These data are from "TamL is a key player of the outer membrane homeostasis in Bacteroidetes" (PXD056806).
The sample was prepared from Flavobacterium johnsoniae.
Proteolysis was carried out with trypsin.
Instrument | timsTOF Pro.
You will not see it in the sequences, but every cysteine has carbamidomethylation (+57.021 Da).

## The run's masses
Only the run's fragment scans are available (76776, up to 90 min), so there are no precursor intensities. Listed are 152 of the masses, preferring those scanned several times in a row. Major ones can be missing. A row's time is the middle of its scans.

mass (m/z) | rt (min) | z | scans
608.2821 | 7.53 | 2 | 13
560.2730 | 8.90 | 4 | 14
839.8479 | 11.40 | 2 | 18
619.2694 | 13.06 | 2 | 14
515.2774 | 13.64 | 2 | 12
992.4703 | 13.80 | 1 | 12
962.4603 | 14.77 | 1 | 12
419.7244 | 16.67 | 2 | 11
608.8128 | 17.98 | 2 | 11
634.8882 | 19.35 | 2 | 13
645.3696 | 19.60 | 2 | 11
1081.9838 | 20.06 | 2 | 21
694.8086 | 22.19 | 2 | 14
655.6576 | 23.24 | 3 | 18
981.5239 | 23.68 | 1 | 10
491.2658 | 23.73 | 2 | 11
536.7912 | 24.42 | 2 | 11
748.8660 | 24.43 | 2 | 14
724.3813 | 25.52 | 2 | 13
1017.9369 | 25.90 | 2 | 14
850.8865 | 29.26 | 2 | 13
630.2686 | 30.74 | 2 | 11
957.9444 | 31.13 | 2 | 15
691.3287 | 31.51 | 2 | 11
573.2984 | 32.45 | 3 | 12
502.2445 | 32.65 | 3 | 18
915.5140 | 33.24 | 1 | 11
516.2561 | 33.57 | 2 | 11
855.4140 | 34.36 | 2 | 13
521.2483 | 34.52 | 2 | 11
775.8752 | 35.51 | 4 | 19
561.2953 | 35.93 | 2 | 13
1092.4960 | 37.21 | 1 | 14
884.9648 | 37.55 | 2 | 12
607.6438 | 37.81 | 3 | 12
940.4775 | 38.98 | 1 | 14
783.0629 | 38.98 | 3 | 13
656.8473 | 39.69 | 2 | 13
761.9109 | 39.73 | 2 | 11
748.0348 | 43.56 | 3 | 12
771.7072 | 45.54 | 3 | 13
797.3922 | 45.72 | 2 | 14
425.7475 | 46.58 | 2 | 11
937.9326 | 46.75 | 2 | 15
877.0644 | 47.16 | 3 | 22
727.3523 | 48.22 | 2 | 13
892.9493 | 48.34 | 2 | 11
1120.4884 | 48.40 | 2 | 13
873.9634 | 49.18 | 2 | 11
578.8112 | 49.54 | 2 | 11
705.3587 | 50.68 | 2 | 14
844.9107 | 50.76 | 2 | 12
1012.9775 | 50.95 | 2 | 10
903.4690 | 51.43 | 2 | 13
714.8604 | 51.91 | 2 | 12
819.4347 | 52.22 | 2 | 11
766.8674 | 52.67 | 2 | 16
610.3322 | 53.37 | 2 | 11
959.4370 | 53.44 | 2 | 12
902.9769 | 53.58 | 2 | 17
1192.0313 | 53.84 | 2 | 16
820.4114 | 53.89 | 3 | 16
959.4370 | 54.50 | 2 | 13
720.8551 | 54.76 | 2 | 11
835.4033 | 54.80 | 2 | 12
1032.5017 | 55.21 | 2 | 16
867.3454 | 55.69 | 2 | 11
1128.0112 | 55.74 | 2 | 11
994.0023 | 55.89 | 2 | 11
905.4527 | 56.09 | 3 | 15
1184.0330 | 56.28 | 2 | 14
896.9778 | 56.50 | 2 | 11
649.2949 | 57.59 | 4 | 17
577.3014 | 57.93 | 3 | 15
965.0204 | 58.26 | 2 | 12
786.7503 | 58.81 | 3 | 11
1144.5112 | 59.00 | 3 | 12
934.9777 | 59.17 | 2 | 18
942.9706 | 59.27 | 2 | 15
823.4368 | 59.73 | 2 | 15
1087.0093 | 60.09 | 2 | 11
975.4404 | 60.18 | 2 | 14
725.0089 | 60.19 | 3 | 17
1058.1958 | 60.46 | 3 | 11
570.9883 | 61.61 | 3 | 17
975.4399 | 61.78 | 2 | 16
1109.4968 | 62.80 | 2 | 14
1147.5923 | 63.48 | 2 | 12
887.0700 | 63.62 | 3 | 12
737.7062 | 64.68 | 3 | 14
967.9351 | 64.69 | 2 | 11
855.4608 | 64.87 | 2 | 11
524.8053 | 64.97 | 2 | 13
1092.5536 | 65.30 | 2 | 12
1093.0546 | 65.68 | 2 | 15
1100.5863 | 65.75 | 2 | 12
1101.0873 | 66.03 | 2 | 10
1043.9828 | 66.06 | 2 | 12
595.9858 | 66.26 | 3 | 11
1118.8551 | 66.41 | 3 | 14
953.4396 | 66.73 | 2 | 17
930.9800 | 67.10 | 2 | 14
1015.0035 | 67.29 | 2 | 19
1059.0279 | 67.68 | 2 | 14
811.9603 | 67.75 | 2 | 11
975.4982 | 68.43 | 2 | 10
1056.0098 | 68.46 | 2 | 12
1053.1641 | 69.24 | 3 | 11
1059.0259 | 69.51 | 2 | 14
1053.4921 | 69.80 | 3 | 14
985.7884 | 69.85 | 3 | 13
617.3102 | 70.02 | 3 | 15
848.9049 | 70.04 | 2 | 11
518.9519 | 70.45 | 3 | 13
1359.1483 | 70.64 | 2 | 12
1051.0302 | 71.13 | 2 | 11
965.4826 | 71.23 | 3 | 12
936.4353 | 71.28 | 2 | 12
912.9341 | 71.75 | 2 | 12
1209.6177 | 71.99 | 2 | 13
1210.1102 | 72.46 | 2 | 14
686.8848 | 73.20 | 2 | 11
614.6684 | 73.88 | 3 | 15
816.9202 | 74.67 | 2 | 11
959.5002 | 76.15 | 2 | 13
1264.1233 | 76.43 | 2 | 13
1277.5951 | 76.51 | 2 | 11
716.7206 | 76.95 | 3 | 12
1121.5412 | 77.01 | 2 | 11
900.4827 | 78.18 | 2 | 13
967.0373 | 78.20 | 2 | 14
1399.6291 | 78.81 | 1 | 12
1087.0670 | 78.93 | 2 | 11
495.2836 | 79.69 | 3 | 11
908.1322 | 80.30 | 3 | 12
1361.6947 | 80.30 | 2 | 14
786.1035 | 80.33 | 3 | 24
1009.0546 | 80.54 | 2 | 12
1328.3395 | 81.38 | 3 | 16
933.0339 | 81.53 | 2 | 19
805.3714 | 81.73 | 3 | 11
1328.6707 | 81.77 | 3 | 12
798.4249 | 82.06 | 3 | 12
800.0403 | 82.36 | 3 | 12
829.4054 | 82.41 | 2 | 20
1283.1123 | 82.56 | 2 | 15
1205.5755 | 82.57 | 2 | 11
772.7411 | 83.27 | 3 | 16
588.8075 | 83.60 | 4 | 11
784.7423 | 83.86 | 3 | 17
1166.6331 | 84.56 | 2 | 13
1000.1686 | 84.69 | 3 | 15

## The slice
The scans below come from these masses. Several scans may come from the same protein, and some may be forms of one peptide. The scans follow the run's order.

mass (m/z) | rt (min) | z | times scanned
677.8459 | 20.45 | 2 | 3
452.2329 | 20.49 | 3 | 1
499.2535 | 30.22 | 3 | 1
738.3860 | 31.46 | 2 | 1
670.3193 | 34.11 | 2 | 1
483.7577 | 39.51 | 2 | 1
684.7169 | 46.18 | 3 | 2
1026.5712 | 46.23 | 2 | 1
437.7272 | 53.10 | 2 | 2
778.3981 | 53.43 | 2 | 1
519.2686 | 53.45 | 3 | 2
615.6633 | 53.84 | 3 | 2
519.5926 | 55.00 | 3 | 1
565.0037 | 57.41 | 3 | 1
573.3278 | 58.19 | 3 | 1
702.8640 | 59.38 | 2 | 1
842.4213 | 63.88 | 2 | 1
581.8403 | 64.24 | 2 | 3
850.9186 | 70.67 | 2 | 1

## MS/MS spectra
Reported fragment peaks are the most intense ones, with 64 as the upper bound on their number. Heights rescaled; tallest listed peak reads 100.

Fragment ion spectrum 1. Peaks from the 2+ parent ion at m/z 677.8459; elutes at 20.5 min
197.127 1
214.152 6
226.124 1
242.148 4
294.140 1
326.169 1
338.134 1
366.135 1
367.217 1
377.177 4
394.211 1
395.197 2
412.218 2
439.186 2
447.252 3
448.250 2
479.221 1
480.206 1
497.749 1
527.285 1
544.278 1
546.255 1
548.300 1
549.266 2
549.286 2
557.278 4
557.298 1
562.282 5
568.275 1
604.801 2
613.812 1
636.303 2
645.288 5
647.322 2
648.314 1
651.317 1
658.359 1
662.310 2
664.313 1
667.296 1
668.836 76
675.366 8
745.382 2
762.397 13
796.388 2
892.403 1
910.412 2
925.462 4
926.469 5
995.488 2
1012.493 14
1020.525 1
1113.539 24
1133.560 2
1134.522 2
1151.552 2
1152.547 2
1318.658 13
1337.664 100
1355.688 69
Possible peptides:
  QITSYSIDKDGK, 99%
Ion assignments: 447.252 y4 | 562.282 y5 +D | 675.366 y6 +I | 762.397 y7 +S | 925.462 y8 +Y | 1012.493 y9 +S | 1113.539 y10 +T | 557.278 y10++ | 613.812 y11++ +I | 242.148 b2 +QI | 1151.552 b10 | 604.801 b11++ +G | 544.278 y5-H2O | 745.382 y7-NH3 | 497.749 y9-H2O++ | 326.169 b3-NH3 | 412.218 b4-H2O | 662.310 b6-H2O | 1133.560 b10-H2O | 1134.522 b10-NH3 | 214.152 a2 | 668.836 parent-H2O++ | 338.134 int(SYS) | 1152.547 b10 isotope

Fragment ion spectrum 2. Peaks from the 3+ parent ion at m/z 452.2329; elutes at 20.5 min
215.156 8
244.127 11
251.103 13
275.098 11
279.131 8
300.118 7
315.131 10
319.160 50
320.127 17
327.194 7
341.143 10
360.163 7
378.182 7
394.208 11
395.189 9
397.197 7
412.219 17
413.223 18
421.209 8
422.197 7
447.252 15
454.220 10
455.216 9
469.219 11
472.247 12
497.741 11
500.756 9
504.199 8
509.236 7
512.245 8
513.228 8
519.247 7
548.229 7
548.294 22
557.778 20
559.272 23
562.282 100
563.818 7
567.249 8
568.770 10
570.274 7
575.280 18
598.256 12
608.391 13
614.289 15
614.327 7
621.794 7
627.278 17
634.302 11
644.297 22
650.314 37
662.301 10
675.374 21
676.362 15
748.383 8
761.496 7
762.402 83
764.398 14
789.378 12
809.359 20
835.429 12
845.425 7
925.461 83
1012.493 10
The same neutral mass as scan 1, in a different charge state and at about the same time. Shared peaks include that scan's y4, y5, y6, y7, y8 and y9.
Possible peptides:
  QITSYSIDKDGK, 99%
Ion assignments: 319.160 y3 +DGK | 447.252 y4 +K | 562.282 y5 +D | 675.374 y6 +I | 762.402 y7 +S | 925.461 y8 +Y | 1012.493 y9 +S | 497.741 y9-H2O++ | 412.219 b4-H2O | 575.280 b5-H2O

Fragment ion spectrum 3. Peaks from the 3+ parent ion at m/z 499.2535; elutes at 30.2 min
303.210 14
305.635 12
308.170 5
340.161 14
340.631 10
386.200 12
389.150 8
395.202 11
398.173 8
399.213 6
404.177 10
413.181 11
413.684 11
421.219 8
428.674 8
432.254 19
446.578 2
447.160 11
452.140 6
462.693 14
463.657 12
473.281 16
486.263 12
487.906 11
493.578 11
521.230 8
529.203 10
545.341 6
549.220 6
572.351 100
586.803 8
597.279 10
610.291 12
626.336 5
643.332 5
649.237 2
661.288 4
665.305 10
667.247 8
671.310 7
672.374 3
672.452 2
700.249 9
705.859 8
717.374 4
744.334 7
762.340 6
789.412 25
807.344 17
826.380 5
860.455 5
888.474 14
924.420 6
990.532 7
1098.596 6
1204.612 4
Possible peptides:
  QYNTTVEDLEKR, 99%
Ion assignments: 303.210 y2 +KR | 432.254 y3 +E | 545.341 y4 +L | 789.412 y6 +ED | 395.202 y6++ | 888.474 y7 +V | 1204.612 y10 +NTT | 643.332 y5-NH3 | 386.200 y6-H2O++ | 486.263 y8-H2O++ | 389.150 b3-NH3 | 493.578 parent-NH3+++

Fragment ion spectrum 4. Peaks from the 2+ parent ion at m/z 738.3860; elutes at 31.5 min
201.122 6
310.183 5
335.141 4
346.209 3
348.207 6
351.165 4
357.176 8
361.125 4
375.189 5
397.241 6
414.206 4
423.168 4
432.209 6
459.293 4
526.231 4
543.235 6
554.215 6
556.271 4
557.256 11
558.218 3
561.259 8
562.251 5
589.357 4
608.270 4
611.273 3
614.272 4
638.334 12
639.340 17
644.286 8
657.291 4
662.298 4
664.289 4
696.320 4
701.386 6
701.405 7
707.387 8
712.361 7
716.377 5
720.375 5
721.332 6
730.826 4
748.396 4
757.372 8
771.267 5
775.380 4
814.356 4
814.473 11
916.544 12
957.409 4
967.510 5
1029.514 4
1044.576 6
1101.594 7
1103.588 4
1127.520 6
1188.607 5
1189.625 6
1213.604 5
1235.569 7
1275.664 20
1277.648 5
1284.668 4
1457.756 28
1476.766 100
Possible peptides:
  TVSSGETINQIAQK, 99%
Ion assignments: 346.209 y3 +AQK | 459.293 y4 +I | 701.386 y6 +NQ | 814.473 y7 +I | 1044.576 y9 +ET | 1101.594 y10 +G | 1188.607 y11 +S | 1275.664 y12 +S | 638.334 y12++ | 201.122 b2 +TV | 375.189 b4 +SS | 432.209 b5 +G | 561.259 b6 +E | 662.298 b7 +T | 775.380 b8 +I | 357.176 b4-H2O | 414.206 b5-H2O | 543.235 b6-H2O | 644.286 b7-H2O | 757.372 b8-H2O

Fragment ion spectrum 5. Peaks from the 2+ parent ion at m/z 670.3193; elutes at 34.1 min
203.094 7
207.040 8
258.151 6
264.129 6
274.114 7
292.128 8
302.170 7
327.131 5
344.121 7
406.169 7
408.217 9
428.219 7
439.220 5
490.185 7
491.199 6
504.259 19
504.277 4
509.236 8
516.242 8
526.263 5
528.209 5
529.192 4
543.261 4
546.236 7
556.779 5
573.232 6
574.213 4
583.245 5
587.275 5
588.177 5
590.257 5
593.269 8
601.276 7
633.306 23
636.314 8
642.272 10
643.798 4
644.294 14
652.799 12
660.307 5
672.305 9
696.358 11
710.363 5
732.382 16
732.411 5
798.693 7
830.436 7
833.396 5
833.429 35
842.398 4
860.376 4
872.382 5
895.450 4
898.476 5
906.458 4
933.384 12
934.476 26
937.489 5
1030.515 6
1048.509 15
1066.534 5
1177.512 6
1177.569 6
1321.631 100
Possible peptides:
  QYNTTVEDLEK, 99%
Ion assignments: 504.259 y4 | 633.306 y5 +E | 732.382 y6 +V | 833.429 y7 +T | 934.476 y8 +T | 1048.509 y9 +N | 292.128 b2 +QY | 406.169 b3 +N | 408.217 y7-H2O++ | 1030.515 y9-H2O | 516.242 y9-NH3++ | 274.114 b2-H2O | 490.185 b4-NH3 | 590.257 b5-H2O | 933.384 b8-H2O | 302.170 int(TTV)

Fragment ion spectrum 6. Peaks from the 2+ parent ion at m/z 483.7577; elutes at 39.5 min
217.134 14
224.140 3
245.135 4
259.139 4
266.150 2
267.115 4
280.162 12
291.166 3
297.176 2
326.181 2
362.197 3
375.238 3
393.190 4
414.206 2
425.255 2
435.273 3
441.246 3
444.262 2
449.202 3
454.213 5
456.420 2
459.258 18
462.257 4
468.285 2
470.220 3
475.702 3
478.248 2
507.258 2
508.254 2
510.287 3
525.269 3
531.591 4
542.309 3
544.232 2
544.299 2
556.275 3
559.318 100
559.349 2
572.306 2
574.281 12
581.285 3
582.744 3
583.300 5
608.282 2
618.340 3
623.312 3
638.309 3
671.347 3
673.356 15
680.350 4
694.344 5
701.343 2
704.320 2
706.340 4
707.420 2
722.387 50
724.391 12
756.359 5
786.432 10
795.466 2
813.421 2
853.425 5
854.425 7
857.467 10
Possible peptides:
  LMYPSVTR, 95%
Ion assignments: 375.238 y3 +VTR | 559.318 y5 +PS | 280.162 y5++ | 722.387 y6 +Y | 853.425 y7 +M | 245.135 b2 +LM | 259.139 y2-NH3 | 444.262 y4-H2O | 217.134 a2

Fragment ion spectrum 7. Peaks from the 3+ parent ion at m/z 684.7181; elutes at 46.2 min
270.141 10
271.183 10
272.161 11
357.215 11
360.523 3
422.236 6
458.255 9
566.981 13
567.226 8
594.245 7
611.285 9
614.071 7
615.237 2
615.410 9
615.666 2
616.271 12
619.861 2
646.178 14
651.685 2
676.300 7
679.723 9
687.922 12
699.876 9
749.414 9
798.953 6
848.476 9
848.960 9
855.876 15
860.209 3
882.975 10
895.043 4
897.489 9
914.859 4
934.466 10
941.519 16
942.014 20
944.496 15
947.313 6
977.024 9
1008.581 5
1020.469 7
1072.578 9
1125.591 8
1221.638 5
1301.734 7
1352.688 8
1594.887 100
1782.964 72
Possible peptides:
  VAVSTPVVVEKPAENTGGGIK, 90%
Ion assignments: 699.876 y14++ | 749.414 y15++ +V | 1594.887 y16 +P | 848.476 y17++ +T | 1782.964 y18 +S | 941.519 y19++ +V | 977.024 y20++ +A | 357.215 b4 | 458.255 b5 +T | 882.975 y18-H2O++ | 944.496 b20-H2O++ | 942.014 y19++ isotope

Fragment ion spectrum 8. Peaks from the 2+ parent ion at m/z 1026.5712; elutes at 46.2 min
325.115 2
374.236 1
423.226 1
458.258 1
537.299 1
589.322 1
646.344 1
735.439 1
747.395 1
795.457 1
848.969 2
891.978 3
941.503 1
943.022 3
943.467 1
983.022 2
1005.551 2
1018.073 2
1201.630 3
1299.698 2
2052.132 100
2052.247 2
Possible peptides:
  VAVSTPVVVEKPAENTGGGIK, 90%
Ion assignments: 374.236 y4 | 646.344 y7 +NTG | 943.467 y10 +PAE | 1299.698 y13 +VEK | 891.978 y18++ | 941.503 y19++ +V | 458.258 b5 | 537.299 b6-H2O | 735.439 b8-H2O | 1018.073 parent-NH3++

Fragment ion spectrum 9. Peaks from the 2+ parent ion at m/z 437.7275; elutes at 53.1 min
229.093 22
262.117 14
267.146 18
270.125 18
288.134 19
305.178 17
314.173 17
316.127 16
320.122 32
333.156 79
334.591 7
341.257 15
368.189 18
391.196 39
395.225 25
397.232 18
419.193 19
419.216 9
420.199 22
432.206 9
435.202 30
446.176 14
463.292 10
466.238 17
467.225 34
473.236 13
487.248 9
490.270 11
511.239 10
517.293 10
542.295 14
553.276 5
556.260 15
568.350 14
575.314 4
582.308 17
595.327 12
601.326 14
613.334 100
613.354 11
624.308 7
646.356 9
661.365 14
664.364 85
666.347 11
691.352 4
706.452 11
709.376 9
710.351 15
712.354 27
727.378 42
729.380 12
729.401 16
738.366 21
Possible peptides:
  FNAFFTK, 95%
Ion assignments: 395.225 y3 +FTK | 542.295 y4 +F | 613.334 y5 +A | 727.378 y6 +N | 262.117 b2 +FN | 333.156 b3 +A | 595.327 y5-H2O | 709.376 y6-H2O | 710.351 y6-NH3 | 316.127 b3-NH3 | 467.225 int(AFFT)

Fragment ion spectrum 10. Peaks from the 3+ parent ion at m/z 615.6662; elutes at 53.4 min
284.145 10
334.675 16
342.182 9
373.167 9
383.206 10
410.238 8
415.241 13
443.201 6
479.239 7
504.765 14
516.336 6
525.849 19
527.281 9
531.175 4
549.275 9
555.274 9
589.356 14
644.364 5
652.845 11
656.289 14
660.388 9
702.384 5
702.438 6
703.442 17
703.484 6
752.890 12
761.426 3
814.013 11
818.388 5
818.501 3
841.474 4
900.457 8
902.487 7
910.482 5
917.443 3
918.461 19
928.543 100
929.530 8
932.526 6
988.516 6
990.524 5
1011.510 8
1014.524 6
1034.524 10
Possible peptides:
  VKSETVSADPEIVELTK, 90%
Ion assignments: 589.356 y5 | 702.438 y6 +I | 928.543 y8 +PE | 644.364 b6 | 917.443 b9 +SAD | 1014.524 b10 +P | 527.281 b5-H2O

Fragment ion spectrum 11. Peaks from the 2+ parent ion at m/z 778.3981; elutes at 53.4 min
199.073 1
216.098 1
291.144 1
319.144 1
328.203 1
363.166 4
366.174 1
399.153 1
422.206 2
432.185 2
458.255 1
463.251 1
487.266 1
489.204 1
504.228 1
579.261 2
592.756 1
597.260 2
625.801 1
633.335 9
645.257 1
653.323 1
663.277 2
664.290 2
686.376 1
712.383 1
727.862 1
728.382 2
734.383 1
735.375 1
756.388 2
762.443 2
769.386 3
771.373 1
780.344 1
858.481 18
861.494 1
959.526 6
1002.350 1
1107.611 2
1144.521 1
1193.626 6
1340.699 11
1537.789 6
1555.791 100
Possible peptides:
  TNFSFTPKPNFGAK, 90%
Ion assignments: 633.335 y6 | 858.481 y8 +PK | 959.526 y9 +T | 1193.626 y11 +SF | 1340.699 y12 +F | 216.098 b2 +TN | 363.166 b3 +F | 597.260 b5 +SF | 199.073 b2-NH3 | 432.185 b4-H2O | 579.261 b5-H2O | 769.386 parent-H2O++ | 1555.791 parent | 487.266 int(KPNF)

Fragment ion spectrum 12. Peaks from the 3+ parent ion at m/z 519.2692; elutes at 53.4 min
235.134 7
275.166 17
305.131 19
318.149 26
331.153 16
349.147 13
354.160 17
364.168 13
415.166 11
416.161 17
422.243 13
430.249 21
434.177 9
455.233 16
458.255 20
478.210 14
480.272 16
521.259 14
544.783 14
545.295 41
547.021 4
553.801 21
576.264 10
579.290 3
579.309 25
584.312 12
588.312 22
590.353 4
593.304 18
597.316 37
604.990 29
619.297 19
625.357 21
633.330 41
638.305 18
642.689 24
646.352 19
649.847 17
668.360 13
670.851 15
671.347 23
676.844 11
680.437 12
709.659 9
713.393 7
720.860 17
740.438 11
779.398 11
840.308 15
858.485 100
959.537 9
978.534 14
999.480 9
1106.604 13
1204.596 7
The same neutral mass as scan 11, in a different charge state and at about the same time. Shared peaks include scan 11's y6, y8 and y9.
Possible peptides:
  TNFSFTPKPNFGAK, 99%
Ion assignments: 275.166 y3 +GAK | 422.243 y4 +F | 633.330 y6 +PN | 858.485 y8 +PK | 959.537 y9 +T | 480.272 y9++ | 1106.604 y10 +F | 553.801 y10++ | 597.316 y11++ +S | 670.851 y12++ +F | 545.295 y10-NH3++ | 588.312 y11-H2O++ | 671.347 y12++ isotope

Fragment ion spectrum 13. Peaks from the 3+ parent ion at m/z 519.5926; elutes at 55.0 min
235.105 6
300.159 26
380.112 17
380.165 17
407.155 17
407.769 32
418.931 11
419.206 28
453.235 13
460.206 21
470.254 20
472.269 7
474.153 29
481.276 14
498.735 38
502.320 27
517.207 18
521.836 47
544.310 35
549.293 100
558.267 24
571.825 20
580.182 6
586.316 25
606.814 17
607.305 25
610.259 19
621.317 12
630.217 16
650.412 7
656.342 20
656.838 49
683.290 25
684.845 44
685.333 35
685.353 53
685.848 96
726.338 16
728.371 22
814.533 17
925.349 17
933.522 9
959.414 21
Possible peptides:
  TSGVDFYDRDIIR, 90%
Ion assignments: 549.293 y8++ | 606.814 y9++ +D | 656.342 y10++ +V | 684.845 y11++ +G | 728.371 y12++ +S | 460.206 b5 | 685.353 y11++ isotope

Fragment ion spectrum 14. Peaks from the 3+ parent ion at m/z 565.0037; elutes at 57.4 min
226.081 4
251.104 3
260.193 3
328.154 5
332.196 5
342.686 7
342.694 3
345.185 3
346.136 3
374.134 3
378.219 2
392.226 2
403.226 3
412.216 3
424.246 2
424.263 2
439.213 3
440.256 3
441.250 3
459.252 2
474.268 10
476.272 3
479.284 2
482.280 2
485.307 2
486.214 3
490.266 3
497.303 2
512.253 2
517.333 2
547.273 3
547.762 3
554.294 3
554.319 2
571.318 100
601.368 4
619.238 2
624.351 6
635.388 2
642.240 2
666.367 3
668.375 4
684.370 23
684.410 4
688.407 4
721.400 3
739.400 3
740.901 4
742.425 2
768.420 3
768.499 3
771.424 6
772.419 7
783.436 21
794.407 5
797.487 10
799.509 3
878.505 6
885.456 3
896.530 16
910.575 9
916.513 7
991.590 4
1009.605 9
Possible peptides:
  SGVKPNTVLLIPAAANK, 99%
Ion assignments: 332.196 y3 +ANK | 403.226 y4 +A | 474.268 y5 +A | 571.318 y6 +P | 684.410 y7 +I | 797.487 y8 +L | 910.575 y9 +L | 684.370 b7 | 342.686 b7++ | 783.436 b8 +V | 392.226 b8++ | 896.530 b9 +L | 1009.605 b10 +L | 554.294 y6-NH3 | 666.367 b7-H2O | 878.505 b9-H2O | 440.256 b9-NH3++ | 991.590 b10-H2O | 601.368 b12-H2O++ | 441.250 int(KPNT)

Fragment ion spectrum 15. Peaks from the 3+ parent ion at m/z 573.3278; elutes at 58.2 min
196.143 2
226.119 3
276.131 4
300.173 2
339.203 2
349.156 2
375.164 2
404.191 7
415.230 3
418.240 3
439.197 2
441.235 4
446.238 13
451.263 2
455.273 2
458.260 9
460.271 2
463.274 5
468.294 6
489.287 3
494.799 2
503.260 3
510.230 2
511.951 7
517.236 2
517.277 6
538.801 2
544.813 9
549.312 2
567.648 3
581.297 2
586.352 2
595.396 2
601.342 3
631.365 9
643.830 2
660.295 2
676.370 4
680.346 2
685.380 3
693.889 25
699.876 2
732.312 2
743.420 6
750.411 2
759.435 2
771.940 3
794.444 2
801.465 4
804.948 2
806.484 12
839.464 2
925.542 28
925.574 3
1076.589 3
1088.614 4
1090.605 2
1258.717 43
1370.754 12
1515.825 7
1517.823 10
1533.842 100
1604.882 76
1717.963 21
Possible peptides:
  IAFQGLYPNKKPQLT, 99%
Ion assignments: 458.260 y4 | 586.352 y5 +K | 925.542 y8 +PNK | 463.274 y8++ | 1088.614 y9 +Y | 544.813 y9++ | 601.342 y10++ +L | 1258.717 y11 +G | 693.889 y12++ +Q | 1533.842 y13 +F | 511.951 y13+++ | 1604.882 y14 +A | 517.277 b5 | 743.420 b13++ | 441.235 y4-NH3 | 685.380 y12-NH3++ | 1515.825 y13-H2O | 794.444 y14-NH3++ | 567.648 parent-NH3+++ | 1717.963 parent | 226.119 int(PQ) | 339.203 int(PQL) | 375.164 int(YPN) | 404.191 int(AFQG) | 446.238 int(FQGL) | 468.294 int(PNKK) | 503.260 int(YPNK)

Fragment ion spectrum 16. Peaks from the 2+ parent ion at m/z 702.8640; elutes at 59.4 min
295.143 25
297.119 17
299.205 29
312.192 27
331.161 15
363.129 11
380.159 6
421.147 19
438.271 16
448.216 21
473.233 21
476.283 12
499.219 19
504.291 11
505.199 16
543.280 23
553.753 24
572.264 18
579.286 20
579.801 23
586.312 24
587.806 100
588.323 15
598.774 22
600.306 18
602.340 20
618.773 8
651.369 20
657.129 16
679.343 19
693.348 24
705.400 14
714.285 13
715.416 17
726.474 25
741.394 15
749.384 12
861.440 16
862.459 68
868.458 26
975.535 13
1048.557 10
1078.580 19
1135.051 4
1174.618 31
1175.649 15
Possible peptides:
  MVPTNYLIGPDGK, 75%
  anything else, 25%
Ion assignments: 473.233 y5 | 586.312 y6 +I | 862.459 y8 +YL | 1174.618 y11 +PTN | 587.806 y11++ | 579.286 y11-NH3++

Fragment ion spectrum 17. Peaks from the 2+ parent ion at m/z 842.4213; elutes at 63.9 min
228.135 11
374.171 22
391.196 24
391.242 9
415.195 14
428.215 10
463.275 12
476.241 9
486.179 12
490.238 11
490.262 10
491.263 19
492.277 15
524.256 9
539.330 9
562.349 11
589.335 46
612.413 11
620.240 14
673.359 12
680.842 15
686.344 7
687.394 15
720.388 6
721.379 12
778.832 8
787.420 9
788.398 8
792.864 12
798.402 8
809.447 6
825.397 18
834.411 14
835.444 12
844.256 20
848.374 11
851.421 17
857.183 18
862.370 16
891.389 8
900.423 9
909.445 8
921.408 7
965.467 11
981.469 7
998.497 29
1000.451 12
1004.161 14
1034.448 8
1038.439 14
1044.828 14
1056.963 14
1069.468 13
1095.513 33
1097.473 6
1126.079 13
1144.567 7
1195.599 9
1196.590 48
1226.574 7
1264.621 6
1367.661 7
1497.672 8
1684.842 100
Possible peptides:
  LNYVVMETGNTAMIK, 99%
Ion assignments: 391.242 y3 +MIK | 835.444 y8 | 1095.513 y10 +ME | 228.135 b2 +LN | 391.196 b3 +Y | 490.262 b4 +V | 589.335 b5 +V | 720.388 b6 +M | 374.171 b3-NH3

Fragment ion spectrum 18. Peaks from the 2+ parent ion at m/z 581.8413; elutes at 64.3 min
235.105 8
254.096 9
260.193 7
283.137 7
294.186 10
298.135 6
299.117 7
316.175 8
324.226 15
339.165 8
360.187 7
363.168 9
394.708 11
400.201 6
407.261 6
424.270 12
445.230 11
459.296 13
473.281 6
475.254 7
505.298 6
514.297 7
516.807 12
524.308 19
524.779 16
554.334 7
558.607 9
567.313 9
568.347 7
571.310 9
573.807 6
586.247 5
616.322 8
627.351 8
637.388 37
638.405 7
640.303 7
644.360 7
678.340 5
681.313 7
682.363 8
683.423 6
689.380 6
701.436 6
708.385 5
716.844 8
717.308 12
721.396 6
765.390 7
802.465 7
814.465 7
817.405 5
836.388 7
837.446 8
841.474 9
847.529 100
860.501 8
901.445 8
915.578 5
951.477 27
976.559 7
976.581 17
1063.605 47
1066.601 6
Possible peptides:
  VSEPLLYTLK, 99%
Ion assignments: 260.193 y2 +LK | 524.308 y4 +YT | 637.388 y5 +L | 847.529 y7 +PL | 424.270 y7++ | 976.581 y8 +E | 1063.605 y9 +S | 298.135 b3-H2O | 324.226 int(PLL)

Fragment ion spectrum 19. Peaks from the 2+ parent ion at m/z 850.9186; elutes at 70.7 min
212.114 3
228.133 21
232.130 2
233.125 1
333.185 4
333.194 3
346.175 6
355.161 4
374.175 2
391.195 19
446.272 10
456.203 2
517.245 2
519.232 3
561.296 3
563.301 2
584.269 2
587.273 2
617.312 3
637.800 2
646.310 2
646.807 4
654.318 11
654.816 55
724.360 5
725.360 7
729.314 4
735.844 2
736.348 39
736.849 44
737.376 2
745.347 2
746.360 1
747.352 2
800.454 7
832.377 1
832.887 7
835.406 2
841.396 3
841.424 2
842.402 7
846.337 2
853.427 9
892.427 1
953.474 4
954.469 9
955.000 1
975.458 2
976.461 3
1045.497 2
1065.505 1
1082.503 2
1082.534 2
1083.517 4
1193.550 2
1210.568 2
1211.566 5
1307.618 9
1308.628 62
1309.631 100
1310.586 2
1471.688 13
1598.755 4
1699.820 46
Possible peptides: unknown

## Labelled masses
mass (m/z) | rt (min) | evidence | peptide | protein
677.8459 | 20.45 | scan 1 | QITSYSIDKDGK | DUF306 domain-containing protein (A5FNB6)
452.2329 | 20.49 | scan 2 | QITSYSIDKDGK | DUF306 domain-containing protein (A5FNB6)
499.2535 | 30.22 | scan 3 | QYNTTVEDLEKR | Peptidoglycan-binding LysM (A5FHB6)
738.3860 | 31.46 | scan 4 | TVSSGETINQIAQK | Peptidoglycan-binding LysM (A5FHB6)
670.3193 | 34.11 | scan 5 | QYNTTVEDLEK | Peptidoglycan-binding LysM (A5FHB6)
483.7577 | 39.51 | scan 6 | LMYPSVTR | Peptidoglycan-binding LysM (A5FHB6)
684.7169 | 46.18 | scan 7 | VAVSTPVVVEKPAENTGGGIK | Peptidoglycan-binding LysM (A5FHB6)
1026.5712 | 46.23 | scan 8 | VAVSTPVVVEKPAENTGGGIK | Peptidoglycan-binding LysM (A5FHB6)
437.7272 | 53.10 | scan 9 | FNAFFTK | Uncharacterized conserved protein YbbC, DUF1343 family (A0A1M5J472)
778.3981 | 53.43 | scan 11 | TNFSFTPKPNFGAK | Uncharacterized conserved protein YbbC, DUF1343 family (A0A1M5J472)
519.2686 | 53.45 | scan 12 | TNFSFTPKPNFGAK | Uncharacterized conserved protein YbbC, DUF1343 family (A0A1M5J472)
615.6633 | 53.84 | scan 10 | VKSETVSADPEIVELTK | Peptidoglycan-binding LysM (A5FHB6)
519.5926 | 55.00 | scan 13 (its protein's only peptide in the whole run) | TSGVDFYDRDIIR | DUF2490 domain-containing protein (A5FIQ0) (rests on one peptide)
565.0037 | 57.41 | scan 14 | SGVKPNTVLLIPAAANK | Peptidoglycan-binding LysM (A5FHB6)
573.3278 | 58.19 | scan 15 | IAFQGLYPNKKPQLT | DUF306 domain-containing protein (A5FNB6)
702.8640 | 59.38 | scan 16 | MVPTNYLIGPDGK (uncertain) | Alkyl hydroperoxide reductase/ Thiol specific antioxidant/ Mal allergen (A5FIC8), if the peptide is right
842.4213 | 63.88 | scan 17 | LNYVVMETGNTAMIK | Peptidoglycan-binding LysM (A5FHB6)
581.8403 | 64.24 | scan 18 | VSEPLLYTLK | Alkyl hydroperoxide reductase/ Thiol specific antioxidant/ Mal allergen (A5FIC8)
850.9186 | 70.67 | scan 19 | unknown | -

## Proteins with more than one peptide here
- Scans 1, 2 and 15: 2 peptides of DUF306 domain-containing protein (Fjoh_0275, A5FNB6). These scans cover residues 46-60 and 115-126 of its 145 residues.
- Scans 3, 4, 5, 6, 7, 8, 10, 14 and 17: 8 peptides of Peptidoglycan-binding LysM (Fjoh_2379, A5FHB6). These scans cover residues 28-41, 58-74, 179-190, 300-320, 325-341, 544-558 and 599-606 of its 698 residues.
- Scans 9, 11 and 12: 2 peptides of Uncharacterized conserved protein YbbC, DUF1343 family (SAMN05444388_102378, A0A1M5J472). These scans cover residues 297-310 and 352-358 of its 399 residues.